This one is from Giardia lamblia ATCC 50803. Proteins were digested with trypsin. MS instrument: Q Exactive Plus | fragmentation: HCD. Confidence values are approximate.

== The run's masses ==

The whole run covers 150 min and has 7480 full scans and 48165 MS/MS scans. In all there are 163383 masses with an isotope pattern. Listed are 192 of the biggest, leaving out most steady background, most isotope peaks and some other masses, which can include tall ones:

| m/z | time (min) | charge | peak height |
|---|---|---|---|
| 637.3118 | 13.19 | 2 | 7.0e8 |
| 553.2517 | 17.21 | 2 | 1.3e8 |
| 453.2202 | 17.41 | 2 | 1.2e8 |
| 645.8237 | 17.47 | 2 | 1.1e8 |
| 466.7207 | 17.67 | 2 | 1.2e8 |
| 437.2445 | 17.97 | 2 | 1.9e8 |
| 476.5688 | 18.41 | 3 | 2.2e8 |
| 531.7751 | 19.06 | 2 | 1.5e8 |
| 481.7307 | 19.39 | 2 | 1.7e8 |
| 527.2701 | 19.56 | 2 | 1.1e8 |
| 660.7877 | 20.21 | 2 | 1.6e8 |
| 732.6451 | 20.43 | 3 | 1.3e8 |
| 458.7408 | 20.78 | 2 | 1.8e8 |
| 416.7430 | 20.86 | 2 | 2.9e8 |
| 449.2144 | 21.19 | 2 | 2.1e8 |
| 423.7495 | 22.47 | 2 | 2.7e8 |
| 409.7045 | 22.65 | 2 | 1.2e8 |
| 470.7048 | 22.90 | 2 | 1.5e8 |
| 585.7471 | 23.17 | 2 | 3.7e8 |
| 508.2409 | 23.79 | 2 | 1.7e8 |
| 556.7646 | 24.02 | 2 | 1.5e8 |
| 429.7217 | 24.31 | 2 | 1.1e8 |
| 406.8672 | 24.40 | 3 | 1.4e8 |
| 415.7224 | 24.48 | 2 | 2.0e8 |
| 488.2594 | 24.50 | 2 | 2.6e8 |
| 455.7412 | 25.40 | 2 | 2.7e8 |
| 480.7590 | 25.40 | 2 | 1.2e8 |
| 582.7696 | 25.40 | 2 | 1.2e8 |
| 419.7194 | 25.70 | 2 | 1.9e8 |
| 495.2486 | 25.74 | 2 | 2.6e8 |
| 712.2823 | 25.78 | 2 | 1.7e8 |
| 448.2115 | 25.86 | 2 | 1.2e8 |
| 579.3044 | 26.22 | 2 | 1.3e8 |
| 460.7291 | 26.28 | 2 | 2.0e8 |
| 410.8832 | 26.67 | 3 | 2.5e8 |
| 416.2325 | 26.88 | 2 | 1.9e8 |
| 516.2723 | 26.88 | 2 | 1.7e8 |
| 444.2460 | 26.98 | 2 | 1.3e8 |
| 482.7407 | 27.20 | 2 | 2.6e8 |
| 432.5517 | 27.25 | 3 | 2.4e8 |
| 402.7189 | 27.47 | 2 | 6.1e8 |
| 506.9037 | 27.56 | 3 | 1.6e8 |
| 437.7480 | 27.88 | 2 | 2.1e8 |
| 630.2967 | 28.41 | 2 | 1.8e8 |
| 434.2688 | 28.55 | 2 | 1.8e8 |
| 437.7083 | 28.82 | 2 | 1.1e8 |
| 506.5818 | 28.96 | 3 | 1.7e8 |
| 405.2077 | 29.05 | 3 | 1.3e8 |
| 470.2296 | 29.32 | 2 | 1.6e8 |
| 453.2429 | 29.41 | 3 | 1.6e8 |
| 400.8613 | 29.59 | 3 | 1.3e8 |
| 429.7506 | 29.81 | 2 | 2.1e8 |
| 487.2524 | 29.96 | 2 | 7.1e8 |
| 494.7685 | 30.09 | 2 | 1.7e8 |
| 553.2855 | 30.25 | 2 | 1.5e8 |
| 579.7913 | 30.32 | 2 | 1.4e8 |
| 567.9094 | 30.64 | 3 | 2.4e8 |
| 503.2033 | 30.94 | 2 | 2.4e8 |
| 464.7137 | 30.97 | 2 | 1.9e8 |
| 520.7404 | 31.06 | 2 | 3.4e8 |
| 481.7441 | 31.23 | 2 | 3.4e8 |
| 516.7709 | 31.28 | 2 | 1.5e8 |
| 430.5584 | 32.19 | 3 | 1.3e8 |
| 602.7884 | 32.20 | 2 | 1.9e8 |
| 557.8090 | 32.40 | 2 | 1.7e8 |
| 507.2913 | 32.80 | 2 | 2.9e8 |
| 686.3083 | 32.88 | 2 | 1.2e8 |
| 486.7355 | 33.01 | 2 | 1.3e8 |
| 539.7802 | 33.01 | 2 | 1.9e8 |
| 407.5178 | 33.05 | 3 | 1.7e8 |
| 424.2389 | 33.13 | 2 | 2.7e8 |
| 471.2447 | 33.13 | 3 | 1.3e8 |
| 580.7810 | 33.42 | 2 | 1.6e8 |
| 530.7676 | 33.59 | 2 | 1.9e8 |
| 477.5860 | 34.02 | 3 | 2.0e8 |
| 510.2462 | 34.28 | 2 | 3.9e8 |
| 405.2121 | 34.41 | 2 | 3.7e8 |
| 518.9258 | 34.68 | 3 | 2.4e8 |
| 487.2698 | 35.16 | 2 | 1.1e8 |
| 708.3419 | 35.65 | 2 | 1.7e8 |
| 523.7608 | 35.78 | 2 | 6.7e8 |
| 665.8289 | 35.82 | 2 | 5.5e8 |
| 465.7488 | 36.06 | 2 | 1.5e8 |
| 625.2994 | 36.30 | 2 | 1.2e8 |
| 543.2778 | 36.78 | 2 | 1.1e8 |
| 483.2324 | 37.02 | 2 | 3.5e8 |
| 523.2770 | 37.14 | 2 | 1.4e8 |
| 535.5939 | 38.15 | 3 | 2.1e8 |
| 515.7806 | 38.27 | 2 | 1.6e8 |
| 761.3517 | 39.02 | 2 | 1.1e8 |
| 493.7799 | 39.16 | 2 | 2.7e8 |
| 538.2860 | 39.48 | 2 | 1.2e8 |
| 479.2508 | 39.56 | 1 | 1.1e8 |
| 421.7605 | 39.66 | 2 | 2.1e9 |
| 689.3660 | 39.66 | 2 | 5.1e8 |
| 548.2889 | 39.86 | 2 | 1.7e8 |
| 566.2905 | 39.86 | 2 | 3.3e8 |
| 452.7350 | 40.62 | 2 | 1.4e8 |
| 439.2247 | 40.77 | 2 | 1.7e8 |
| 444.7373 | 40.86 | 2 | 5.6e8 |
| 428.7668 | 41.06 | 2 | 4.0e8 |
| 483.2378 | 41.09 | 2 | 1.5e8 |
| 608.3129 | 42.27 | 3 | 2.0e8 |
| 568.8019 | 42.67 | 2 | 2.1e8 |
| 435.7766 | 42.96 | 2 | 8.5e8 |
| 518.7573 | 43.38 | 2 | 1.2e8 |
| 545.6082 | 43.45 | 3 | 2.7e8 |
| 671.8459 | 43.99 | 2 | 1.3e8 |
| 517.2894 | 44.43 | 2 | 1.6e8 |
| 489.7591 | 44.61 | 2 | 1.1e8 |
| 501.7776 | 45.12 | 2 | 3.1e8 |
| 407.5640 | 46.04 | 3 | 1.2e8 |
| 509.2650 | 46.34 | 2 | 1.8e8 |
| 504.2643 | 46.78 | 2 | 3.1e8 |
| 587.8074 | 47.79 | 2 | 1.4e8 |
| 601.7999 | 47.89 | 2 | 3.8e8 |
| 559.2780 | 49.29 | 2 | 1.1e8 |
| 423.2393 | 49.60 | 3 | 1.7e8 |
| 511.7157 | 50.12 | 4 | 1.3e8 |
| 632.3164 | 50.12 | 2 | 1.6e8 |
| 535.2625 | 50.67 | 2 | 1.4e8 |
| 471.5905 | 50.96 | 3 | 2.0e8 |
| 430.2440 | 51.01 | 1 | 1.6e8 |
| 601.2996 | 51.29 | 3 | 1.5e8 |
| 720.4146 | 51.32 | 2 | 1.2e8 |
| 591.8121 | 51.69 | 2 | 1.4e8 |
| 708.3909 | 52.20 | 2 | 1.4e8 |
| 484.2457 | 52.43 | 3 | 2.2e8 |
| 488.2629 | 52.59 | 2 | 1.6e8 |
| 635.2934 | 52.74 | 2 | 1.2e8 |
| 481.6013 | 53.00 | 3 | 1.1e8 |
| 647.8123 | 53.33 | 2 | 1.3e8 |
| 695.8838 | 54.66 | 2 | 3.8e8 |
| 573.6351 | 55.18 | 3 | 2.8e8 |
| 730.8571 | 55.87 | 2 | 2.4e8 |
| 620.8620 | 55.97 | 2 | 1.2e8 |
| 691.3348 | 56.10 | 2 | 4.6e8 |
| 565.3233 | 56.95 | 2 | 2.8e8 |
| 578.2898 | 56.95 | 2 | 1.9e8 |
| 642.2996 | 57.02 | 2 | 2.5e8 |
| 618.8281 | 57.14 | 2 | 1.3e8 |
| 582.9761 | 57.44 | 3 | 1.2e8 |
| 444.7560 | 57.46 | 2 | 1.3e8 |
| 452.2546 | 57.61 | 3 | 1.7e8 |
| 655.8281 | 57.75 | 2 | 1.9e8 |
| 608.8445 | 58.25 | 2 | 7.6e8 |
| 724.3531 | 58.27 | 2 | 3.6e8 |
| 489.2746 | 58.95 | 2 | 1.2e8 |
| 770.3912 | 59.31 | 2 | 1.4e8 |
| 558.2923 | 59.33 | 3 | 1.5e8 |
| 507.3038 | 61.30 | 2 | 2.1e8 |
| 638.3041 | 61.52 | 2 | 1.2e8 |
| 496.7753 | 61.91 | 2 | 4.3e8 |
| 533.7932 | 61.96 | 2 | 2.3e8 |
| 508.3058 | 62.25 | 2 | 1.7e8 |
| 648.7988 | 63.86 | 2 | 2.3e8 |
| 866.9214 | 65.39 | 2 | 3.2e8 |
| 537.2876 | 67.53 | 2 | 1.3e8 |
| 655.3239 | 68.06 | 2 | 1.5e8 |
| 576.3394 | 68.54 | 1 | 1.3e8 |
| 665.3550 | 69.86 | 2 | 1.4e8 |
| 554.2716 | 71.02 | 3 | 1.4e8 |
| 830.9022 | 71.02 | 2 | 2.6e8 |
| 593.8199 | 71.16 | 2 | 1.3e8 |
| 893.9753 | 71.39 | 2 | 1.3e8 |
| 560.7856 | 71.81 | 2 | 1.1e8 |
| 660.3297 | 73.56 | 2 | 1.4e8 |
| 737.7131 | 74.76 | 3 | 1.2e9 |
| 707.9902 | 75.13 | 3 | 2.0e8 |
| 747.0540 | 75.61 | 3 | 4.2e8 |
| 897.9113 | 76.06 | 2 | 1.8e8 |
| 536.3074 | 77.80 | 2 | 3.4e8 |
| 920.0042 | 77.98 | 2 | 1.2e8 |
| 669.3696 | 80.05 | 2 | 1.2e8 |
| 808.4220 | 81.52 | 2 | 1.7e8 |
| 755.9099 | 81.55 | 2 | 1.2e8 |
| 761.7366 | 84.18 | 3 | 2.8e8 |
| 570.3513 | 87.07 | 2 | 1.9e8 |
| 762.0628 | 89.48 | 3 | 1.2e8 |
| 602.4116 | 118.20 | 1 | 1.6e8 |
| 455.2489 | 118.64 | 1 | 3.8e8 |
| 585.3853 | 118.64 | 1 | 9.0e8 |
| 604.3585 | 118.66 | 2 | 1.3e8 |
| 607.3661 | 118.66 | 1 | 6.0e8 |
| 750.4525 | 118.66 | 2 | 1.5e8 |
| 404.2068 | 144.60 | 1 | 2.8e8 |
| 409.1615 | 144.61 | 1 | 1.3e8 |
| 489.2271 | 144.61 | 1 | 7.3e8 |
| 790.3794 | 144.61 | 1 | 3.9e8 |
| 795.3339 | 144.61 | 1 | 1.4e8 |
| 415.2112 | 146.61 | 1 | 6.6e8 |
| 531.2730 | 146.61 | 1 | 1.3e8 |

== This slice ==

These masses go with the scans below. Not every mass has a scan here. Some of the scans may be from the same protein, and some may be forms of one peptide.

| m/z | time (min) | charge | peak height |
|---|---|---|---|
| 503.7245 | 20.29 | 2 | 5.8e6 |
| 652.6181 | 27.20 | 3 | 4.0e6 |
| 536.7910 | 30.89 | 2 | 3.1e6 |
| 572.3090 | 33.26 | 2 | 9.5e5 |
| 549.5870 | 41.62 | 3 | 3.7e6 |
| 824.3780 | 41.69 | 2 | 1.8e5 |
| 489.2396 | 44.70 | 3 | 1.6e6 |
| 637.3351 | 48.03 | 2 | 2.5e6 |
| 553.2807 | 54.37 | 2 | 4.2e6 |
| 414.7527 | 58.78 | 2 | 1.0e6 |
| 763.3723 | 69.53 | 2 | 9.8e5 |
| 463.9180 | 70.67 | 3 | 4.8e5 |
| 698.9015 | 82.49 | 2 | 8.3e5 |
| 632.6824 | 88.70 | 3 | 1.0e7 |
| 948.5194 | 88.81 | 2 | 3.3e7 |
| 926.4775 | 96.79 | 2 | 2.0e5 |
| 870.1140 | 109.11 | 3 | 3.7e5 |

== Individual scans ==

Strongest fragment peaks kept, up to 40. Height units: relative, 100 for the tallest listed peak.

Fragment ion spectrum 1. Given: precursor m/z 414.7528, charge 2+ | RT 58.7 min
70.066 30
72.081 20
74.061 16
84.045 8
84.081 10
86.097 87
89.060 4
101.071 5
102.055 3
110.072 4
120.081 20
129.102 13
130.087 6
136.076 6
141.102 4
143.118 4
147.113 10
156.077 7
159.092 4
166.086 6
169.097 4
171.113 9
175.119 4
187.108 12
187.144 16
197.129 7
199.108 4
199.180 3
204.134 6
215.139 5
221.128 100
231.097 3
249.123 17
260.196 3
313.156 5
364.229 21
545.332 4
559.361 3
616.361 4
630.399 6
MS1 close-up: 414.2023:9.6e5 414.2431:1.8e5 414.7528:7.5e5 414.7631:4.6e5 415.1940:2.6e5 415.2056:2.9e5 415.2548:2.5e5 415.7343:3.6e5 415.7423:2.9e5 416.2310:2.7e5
Assignment: TPALWLK [0.99]
Source protein: IAD-4 Dynein heavy chain (GL50803_0040496, A8BEM5)
Interpreted peaks:
- imm. P, 70.066
- a1, 74.061
- imm. K-NH3, 84.081
- imm. L/I, 86.097
- y1-H2O, 129.102
- y1-NH3, 130.087
- y1, 147.113
- imm. W, 159.092
- a2, 171.113
- b2, 199.108
- y2, 260.196
- y6++, 364.229
- y4, 559.361
- y5, 630.399

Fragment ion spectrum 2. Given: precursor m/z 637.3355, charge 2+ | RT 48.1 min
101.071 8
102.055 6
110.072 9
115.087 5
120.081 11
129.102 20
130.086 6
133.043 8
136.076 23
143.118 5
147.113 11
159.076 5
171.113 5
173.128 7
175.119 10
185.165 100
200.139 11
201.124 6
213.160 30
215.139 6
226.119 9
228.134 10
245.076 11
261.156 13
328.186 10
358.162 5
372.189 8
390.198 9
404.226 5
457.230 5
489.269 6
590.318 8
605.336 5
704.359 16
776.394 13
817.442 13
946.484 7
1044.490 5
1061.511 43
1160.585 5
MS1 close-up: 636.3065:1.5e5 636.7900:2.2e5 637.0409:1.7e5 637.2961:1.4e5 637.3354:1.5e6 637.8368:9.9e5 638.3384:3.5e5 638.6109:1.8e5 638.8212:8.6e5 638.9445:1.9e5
Assignment: LVDELNTVENK [0.99]
Source protein: IAD-4 Dynein heavy chain (GL50803_0040496, A8BEM5)
Interpreted peaks:
- imm. E, 102.055
- y1-H2O, 129.102
- y1-NH3, 130.086
- y1, 147.113
- internal TV-CO, 173.128
- a2, 185.165
- internal LN-CO, 200.139
- internal TV, 201.124
- b2, 213.160
- internal LN, 228.134
- internal DE, 245.076
- y2, 261.156
- b3, 328.186
- internal DEL, 358.162
- y3-H2O, 372.189
- y3, 390.198
- b4, 457.230
- y4, 489.269
- y5, 590.318
- y6, 704.359
- y7, 817.442
- y8, 946.484
- y9-NH3, 1044.490
- y9, 1061.511
- y10, 1160.585

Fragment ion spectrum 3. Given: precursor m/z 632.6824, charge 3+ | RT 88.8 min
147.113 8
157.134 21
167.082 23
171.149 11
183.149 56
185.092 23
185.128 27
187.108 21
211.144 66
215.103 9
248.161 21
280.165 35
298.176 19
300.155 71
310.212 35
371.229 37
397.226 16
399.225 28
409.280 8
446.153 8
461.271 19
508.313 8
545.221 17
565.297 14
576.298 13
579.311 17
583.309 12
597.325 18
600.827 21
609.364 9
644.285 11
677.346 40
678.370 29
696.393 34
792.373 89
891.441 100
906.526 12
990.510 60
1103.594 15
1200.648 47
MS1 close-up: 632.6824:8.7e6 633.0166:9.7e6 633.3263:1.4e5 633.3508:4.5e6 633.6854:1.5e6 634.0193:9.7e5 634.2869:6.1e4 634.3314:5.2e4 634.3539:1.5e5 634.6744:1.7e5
Assignment: IADVPSIPLVVDTDNVTK [0.99]
Source protein: Large ribosomal subunit protein uL4 (GL50803_0017547, A8B7H8)
Interpreted peaks:
- y1, 147.113
- a2, 157.134
- internal PS-H2O, 167.082
- internal IP-CO, 183.149
- internal PS, 185.092
- b2, 185.128
- internal DV-CO, 187.108
- internal IP, 211.144
- internal DV, 215.103
- y2, 248.161
- internal PSI-H2O, 280.165
- internal PSI, 298.176
- b3, 300.155
- internal PLV, 310.212
- a4, 371.229
- b4, 399.225
- internal PLVV, 409.280
- internal DTDN, 446.153
- y4, 461.271
- internal PSIPL, 508.313
- b6-H2O, 565.297
- y5, 576.298
- b6, 583.309
- y11++, 600.827
- y6, 677.346
- b7, 696.393
- y7, 792.373
- y8, 891.441
- b9, 906.526
- y9, 990.510
- y10, 1103.594
- y11, 1200.648

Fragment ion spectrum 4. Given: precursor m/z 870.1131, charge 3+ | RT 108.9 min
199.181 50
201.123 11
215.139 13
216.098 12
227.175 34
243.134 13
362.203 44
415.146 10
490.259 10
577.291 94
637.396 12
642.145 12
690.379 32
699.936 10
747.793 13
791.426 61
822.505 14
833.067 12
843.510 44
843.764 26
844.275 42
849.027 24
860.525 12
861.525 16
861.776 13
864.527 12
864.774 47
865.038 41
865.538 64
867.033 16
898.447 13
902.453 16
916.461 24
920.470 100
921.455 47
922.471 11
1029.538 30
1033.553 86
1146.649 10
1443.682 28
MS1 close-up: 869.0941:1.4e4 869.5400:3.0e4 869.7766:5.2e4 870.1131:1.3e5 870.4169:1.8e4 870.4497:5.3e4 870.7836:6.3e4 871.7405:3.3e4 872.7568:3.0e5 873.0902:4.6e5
Assignment: LLSESTGDILSDETLIETLSQSQK selected as M+1 [0.90]
Source protein: IAD-4 Dynein heavy chain (GL50803_0040496, A8BEM5)
Interpreted peaks:
- a2, 199.181
- internal LS, 201.123
- internal TL, 215.139
- internal SQ, 216.098
- b2, 227.175
- internal IE, 243.134
- y3, 362.203
- y4, 490.259
- y5, 577.291
- y6, 690.379
- y7, 791.426
- b9-H2O, 898.447
- y8-H2O, 902.453
- b9, 916.461
- y8, 920.470
- b10, 1029.538
- y9, 1033.553
- y10, 1146.649
- b14-H2O, 1443.682

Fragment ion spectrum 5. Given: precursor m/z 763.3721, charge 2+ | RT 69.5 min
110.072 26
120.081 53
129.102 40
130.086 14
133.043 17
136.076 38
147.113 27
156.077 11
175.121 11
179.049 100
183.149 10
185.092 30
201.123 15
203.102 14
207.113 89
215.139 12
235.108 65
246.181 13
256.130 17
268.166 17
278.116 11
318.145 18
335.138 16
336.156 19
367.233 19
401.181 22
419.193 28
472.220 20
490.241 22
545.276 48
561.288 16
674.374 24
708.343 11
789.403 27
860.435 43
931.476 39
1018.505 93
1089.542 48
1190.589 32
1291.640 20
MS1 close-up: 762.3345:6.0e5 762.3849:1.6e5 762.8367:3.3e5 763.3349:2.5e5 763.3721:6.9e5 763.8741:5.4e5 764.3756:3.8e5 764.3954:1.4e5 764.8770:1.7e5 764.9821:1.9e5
Assignment: SFTTASAADLADEVK [0.99]
Source protein: IAD-4 Dynein heavy chain (GL50803_0040496, A8BEM5)
Interpreted peaks:
- imm. F, 120.081
- y1-H2O, 129.102
- y1-NH3, 130.086
- y1, 147.113
- internal TT-H2O, 185.092
- internal TT, 203.102
- a2, 207.113
- b2, 235.108
- y2, 246.181
- b3-H2O, 318.145
- b3, 336.156
- b4-H2O, 419.193
- y11++, 545.276
- y5, 561.288
- y6, 674.374
- y7, 789.403
- y8, 860.435
- y9, 931.476
- y10, 1018.505
- y11, 1089.542
- y12, 1190.589
- y13, 1291.640

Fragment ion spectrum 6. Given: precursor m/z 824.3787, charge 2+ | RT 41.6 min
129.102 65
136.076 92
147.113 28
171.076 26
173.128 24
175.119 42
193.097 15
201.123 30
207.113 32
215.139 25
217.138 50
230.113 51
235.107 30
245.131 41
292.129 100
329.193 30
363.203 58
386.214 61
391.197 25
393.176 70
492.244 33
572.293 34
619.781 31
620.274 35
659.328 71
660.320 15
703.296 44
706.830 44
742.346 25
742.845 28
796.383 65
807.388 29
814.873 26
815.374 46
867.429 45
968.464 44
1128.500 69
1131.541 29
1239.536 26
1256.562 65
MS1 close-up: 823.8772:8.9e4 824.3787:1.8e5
Assignment: YAGVQC[Carbamidomethyl]TAHSWGPGR selected as M+1 [0.99]
Source protein: Large ribosomal subunit protein uL4 (GL50803_0017547, A8B7H8)
Interpreted peaks:
- imm. Y, 136.076
- y1, 175.119
- a2, 207.113
- b2, 235.107
- b3, 292.129
- y3, 329.193
- a4, 363.203
- y4, 386.214
- b4, 391.197
- y5, 572.293
- y11-H2O++, 619.781
- y11-NH3++, 620.274
- y6, 659.328
- y13++, 706.830
- y14++, 742.346
- y14++ isotope, 742.845
- y7, 796.383
- precursor-H2O++, 814.873
- precursor-NH3++, 815.374
- y8, 867.429
- y9, 968.464
- y10, 1128.500
- y11-NH3, 1239.536
- y11, 1256.562

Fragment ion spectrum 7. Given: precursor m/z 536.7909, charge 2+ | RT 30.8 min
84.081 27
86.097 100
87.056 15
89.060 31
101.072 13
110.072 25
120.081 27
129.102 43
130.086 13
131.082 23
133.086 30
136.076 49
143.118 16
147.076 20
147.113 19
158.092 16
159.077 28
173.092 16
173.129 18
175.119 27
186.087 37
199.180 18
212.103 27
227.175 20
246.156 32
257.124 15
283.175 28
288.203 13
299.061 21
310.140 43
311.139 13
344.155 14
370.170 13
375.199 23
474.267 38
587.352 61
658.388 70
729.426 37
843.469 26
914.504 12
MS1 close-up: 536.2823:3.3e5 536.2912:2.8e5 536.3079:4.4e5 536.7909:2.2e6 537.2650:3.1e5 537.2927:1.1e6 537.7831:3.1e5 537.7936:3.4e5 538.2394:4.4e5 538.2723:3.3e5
Assignment: ASANAALVEAR [0.99]
Source protein: Large ribosomal subunit protein uL4 (GL50803_0017547, A8B7H8)
Interpreted peaks:
- imm. L/I, 86.097
- imm. N, 87.056
- a2, 131.082
- y1-NH3, 158.092
- b2, 159.077
- y1, 175.119
- internal AN, 186.087
- b3-H2O, 212.103
- y2, 246.156
- internal ANA, 257.124
- b4, 344.155
- y3, 375.199
- y4, 474.267
- y5, 587.352
- y6, 658.388
- y7, 729.426
- y8, 843.469
- y9, 914.504

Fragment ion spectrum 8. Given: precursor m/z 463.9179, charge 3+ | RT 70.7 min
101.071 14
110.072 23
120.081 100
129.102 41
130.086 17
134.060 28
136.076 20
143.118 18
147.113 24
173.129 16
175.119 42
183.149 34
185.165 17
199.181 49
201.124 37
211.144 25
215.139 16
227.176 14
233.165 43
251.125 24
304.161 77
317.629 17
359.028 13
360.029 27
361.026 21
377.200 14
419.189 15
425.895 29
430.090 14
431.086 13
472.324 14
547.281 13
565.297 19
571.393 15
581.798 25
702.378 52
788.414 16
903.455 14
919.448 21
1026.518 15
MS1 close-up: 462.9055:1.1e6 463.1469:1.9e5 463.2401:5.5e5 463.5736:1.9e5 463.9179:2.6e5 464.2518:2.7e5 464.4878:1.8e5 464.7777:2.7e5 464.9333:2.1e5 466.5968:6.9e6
Assignment: FLPLMC[Carbamidomethyl]IRPDK [0.90]
Source protein: IAD-4 Dynein heavy chain (GL50803_0040496, A8BEM5)
Interpreted peaks:
- imm. F, 120.081
- y1-H2O, 129.102
- y1-NH3, 130.086
- y1, 147.113
- a2, 233.165
- y9+++, 377.200
- y9++, 565.297
- y6, 788.414
- y7, 919.448

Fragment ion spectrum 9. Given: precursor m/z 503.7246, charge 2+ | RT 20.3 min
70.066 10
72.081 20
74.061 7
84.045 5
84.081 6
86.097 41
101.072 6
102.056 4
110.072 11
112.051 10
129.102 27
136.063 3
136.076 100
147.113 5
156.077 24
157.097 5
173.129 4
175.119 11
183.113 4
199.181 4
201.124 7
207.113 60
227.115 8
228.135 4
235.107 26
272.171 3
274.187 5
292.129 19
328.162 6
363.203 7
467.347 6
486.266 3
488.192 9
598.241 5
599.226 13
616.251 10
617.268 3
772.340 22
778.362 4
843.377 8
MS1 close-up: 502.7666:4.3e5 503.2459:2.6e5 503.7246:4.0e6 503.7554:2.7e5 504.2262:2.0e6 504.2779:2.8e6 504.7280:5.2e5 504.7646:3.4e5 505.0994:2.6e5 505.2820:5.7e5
Assignment: YAGVQC[Carbamidomethyl]TAH [0.99]
Source protein: Large ribosomal subunit protein uL4 (GL50803_0017547, A8B7H8)
Interpreted peaks:
- imm. V, 72.081
- imm. T, 74.061
- imm. Q-NH3, 84.045
- imm. Q, 101.072
- imm. H, 110.072
- internal GV-CO, 129.102
- imm. Y, 136.076
- y1, 156.077
- internal GV, 157.097
- a2, 207.113
- y2, 227.115
- internal VQ, 228.135
- b2, 235.107
- b3, 292.129
- y3, 328.162
- y4, 488.192
- y5-H2O, 598.241
- y5-NH3, 599.226
- y5, 616.251
- y7, 772.340
- y8, 843.377

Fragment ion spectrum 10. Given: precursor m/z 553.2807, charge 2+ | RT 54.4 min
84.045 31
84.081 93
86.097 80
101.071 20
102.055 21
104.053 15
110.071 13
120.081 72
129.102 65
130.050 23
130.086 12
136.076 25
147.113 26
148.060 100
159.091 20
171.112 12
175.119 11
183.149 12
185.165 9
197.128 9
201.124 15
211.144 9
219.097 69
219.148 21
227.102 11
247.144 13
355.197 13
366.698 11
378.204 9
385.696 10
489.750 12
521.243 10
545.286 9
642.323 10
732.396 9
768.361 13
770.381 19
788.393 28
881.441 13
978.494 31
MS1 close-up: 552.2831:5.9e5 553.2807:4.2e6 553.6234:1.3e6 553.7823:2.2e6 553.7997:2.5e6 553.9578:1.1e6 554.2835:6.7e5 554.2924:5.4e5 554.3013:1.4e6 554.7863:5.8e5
Assignment: VFGPTGTQVAE [0.85]
Source protein: Large ribosomal subunit protein uL4 (GL50803_0017547, A8B7H8)
Interpreted peaks:
- imm. E-H2O, 84.045
- imm. Q, 101.071
- imm. E, 102.055
- imm. F, 120.081
- y1-H2O, 130.050
- y1, 148.060
- y2, 219.097
- a2, 219.148
- b2, 247.144
- b7-H2O, 642.323
- b8-H2O, 770.381
- b8, 788.393

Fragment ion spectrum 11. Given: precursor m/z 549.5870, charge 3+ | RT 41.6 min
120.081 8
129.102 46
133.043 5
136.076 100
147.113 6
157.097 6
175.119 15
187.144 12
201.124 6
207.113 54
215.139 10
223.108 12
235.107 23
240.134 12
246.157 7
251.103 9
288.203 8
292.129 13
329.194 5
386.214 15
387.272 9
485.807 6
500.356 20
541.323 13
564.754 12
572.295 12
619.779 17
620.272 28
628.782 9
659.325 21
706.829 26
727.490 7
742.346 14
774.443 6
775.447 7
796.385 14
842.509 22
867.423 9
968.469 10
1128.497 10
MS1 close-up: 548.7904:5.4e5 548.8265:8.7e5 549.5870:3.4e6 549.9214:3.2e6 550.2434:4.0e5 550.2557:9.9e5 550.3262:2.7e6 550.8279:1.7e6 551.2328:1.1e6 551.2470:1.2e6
Relative to scan 9, the neutral mass is about 640.30 Da heavier. Shared peaks include scan 9's b2 and b3. Shifted by that mass: that scan's y1 to 796.385 (y7 here), y2 to 867.423 (y8 here), y3 to 968.469 (y9 here), y4 to 1128.497 (y10 here).
Assignment: YAGVQC[Carbamidomethyl]TAHSWGPGR [0.99]
Source protein: Large ribosomal subunit protein uL4 (GL50803_0017547, A8B7H8)
Interpreted peaks:
- internal GV-CO, 129.102
- imm. C(cam), 133.043
- imm. Y, 136.076
- internal GV, 157.097
- y1, 175.119
- a2, 207.113
- b2, 235.107
- b3, 292.129
- y3, 329.194
- y4, 386.214
- y10++, 564.754
- y5, 572.295
- y11-H2O++, 619.779
- y11-NH3++, 620.272
- y11++, 628.782
- y6, 659.325
- y13++, 706.829
- y14++, 742.346
- y7, 796.385
- y8, 867.423
- y9, 968.469
- y10, 1128.497

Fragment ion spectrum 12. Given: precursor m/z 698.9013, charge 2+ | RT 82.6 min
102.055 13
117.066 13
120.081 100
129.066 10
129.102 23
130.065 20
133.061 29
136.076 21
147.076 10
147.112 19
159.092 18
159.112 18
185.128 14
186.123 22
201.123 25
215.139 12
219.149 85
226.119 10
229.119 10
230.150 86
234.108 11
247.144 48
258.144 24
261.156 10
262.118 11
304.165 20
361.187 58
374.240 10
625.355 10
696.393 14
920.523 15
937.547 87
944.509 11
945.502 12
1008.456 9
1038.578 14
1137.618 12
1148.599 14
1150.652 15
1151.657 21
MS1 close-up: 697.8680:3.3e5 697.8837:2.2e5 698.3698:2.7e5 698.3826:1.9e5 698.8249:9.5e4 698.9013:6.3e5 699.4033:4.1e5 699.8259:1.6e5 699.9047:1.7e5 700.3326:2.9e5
Assignment: VFNVPLRPDIIN [0.99]
Source protein: Large ribosomal subunit protein uL4 (GL50803_0017547, A8B7H8)
Interpreted peaks:
- imm. F, 120.081
- y1, 133.061
- a2, 219.149
- y2-NH3, 229.119
- b2, 247.144
- internal FN, 262.118
- b3, 361.187
- y8-NH3, 920.523
- y8, 937.547
- b9, 1038.578
- y10, 1150.652
- b10, 1151.657

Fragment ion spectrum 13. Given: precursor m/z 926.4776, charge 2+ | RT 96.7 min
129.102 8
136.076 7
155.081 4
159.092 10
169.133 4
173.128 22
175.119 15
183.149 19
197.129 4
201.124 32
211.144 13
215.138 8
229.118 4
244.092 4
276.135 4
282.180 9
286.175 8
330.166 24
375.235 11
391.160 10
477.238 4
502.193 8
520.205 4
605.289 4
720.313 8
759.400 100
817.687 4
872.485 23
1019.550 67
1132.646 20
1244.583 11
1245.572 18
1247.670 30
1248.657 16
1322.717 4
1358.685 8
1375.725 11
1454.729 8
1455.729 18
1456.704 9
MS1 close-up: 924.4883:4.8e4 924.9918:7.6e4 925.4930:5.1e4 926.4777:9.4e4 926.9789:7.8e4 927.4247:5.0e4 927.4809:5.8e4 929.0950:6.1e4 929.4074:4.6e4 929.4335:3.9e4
Assignment: TVEFQDIFIPTADTVR [0.99]
Source protein: IAD-4 Dynein heavy chain (GL50803_0040496, A8BEM5)
Interpreted peaks:
- a2, 173.128
- y1, 175.119
- internal IP-CO, 183.149
- b2, 201.124
- internal IP, 211.144
- internal VE, 229.118
- internal QD, 244.092
- internal FQ, 276.135
- b3, 330.166
- y3, 375.235
- internal FQD, 391.160
- b4, 477.238
- internal EFQD, 520.205
- b5, 605.289
- b6, 720.313
- y7, 759.400
- y8, 872.485
- y9, 1019.550
- y10, 1132.646
- y11, 1247.670
- y12-NH3, 1358.685
- y12, 1375.725

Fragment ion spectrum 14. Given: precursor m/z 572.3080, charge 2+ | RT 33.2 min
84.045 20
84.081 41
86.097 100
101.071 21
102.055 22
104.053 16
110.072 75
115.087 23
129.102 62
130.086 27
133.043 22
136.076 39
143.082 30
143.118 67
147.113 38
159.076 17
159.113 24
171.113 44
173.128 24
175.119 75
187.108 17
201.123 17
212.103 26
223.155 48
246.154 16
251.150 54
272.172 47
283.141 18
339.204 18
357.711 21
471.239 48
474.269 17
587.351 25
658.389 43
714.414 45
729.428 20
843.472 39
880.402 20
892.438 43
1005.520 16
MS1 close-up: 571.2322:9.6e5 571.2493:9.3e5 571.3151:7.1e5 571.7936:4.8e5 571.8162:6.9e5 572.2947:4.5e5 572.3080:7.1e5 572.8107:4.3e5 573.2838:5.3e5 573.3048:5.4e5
Compared with scan 7, the neutral mass is about 71.03 Da heavier. The peaks in common include scan 7's y1, y2, y4, y5, y6, y7 and y8.
Assignment: AASANAALVEAR [0.99]
Source protein: Large ribosomal subunit protein uL4 (GL50803_0017547, A8B7H8)
Interpreted peaks:
- imm. E-H2O, 84.045
- imm. L/I, 86.097
- imm. E, 102.055
- a2, 115.087
- b2, 143.082
- y1, 175.119
- b3-H2O, 212.103
- y2, 246.154
- b4-H2O, 283.141
- y4, 474.269
- y5, 587.351
- y6, 658.389
- y7, 729.428
- y8, 843.472

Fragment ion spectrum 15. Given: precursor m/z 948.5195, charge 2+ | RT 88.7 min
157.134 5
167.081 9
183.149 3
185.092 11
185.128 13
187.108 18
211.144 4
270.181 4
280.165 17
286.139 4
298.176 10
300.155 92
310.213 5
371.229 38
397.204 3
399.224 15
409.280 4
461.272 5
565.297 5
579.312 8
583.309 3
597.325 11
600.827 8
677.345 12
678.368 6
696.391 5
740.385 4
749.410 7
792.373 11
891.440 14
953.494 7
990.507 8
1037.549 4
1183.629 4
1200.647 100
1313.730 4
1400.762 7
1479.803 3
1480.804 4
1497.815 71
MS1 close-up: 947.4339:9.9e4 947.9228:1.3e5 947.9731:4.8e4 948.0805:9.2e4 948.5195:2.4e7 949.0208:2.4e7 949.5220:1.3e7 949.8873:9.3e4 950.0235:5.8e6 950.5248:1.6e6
Same neutral mass as scan 3, in a different charge state and at about the same time. The peaks in common include scan 3's b7, y4, y6, y7, y8, y9, y11 and y11++.
Assignment: IADVPSIPLVVDTDNVTK [0.99]
Source protein: Large ribosomal subunit protein uL4 (GL50803_0017547, A8B7H8)
Interpreted peaks:
- a2, 157.134
- internal PS-H2O, 167.081
- internal IP-CO, 183.149
- internal PS, 185.092
- b2, 185.128
- internal IP, 211.144
- internal PSI-H2O, 280.165
- internal ADV, 286.139
- internal PSI, 298.176
- b3, 300.155
- internal PLV, 310.213
- a4, 371.229
- b4, 399.224
- internal PLVV, 409.280
- y4, 461.272
- b6-H2O, 565.297
- b6, 583.309
- y11++, 600.827
- y6, 677.345
- b7, 696.391
- y14++, 749.410
- y7, 792.373
- y8, 891.440
- y9, 990.507
- y11-NH3, 1183.629
- y11, 1200.647
- y12, 1313.730
- y13, 1400.762
- y14-H2O, 1479.803
- y14-H2O isotope, 1480.804
- y14, 1497.815

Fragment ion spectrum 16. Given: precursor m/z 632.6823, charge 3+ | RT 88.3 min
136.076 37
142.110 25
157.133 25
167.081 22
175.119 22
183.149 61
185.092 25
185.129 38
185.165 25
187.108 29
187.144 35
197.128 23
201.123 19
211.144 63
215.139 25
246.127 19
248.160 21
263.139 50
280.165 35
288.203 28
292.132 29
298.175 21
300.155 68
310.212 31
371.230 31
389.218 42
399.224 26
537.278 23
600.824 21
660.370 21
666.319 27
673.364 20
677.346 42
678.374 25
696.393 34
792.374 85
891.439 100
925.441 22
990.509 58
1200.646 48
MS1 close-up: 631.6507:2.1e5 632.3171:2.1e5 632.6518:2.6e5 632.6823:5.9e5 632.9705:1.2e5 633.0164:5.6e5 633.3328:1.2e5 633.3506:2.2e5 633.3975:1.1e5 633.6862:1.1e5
Same precursor as scan 3. Shared peaks include that scan's b7, y2, y6, y7, y8, y9, y11 and y11++.
Assignment: IADVPSIPLVVDTDNVTK [0.99]
Source protein: Large ribosomal subunit protein uL4 (GL50803_0017547, A8B7H8)
Interpreted peaks:
- a2, 157.133
- internal PS-H2O, 167.081
- internal IP-CO, 183.149
- internal PS, 185.092
- b2, 185.129
- internal VP, 197.128
- internal SI, 201.123
- internal IP, 211.144
- y2, 248.160
- internal PSI-H2O, 280.165
- internal PSI, 298.175
- b3, 300.155
- internal PLV, 310.212
- a4, 371.230
- b4, 399.224
- y11++, 600.824
- y6, 677.346
- b7, 696.393
- y7, 792.374
- y8, 891.439
- y9, 990.509
- y11, 1200.646

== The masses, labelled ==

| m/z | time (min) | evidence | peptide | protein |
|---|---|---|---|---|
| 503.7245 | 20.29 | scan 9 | YAGVQC[Carbamidomethyl]TAH | Large ribosomal subunit protein uL4 (A8B7H8) |
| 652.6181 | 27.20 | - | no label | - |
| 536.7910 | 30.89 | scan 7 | ASANAALVEAR | Large ribosomal subunit protein uL4 (A8B7H8) |
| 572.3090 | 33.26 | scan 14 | AASANAALVEAR | Large ribosomal subunit protein uL4 (A8B7H8) |
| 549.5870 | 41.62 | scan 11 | YAGVQC[Carbamidomethyl]TAHSWGPGR | Large ribosomal subunit protein uL4 (A8B7H8) |
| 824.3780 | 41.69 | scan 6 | YAGVQC[Carbamidomethyl]TAHSWGPGR selected as M+1 | Large ribosomal subunit protein uL4 (A8B7H8) |
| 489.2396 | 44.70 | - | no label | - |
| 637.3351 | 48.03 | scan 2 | LVDELNTVENK | IAD-4 Dynein heavy chain (A8BEM5) |
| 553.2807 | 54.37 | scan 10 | VFGPTGTQVAE | Large ribosomal subunit protein uL4 (A8B7H8) |
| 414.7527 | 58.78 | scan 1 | TPALWLK | IAD-4 Dynein heavy chain (A8BEM5) |
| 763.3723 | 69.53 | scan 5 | SFTTASAADLADEVK | IAD-4 Dynein heavy chain (A8BEM5) |
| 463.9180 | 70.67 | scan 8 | FLPLMC[Carbamidomethyl]IRPDK | IAD-4 Dynein heavy chain (A8BEM5) |
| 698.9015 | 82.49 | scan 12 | VFNVPLRPDIIN | Large ribosomal subunit protein uL4 (A8B7H8) |
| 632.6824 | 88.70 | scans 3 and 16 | IADVPSIPLVVDTDNVTK | Large ribosomal subunit protein uL4 (A8B7H8) |
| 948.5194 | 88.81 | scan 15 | IADVPSIPLVVDTDNVTK | Large ribosomal subunit protein uL4 (A8B7H8) |
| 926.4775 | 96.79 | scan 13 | TVEFQDIFIPTADTVR | IAD-4 Dynein heavy chain (A8BEM5) |
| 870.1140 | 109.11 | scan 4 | LLSESTGDILSDETLIETLSQSQK selected as M+1 | IAD-4 Dynein heavy chain (A8BEM5) |

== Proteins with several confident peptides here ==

- Scans 1, 2, 4, 5, 8 and 13: 6 peptides of IAD-4 Dynein heavy chain (GL50803_0040496, A8BEM5). These scans cover residues 2698-2713, 2896-2910, 3635-3645, 3957-3980, 4189-4199 and 4662-4668 of its 4877 residues.
- Scans 3, 6, 7, 9, 10, 11, 12, 14, 15 and 16: 7 peptides of Large ribosomal subunit protein uL4 (GL50803_0017547, A8B7H8). These scans cover residues 7-17, 23-34, 53-67, 119-130 and 134-151 of its 316 residues.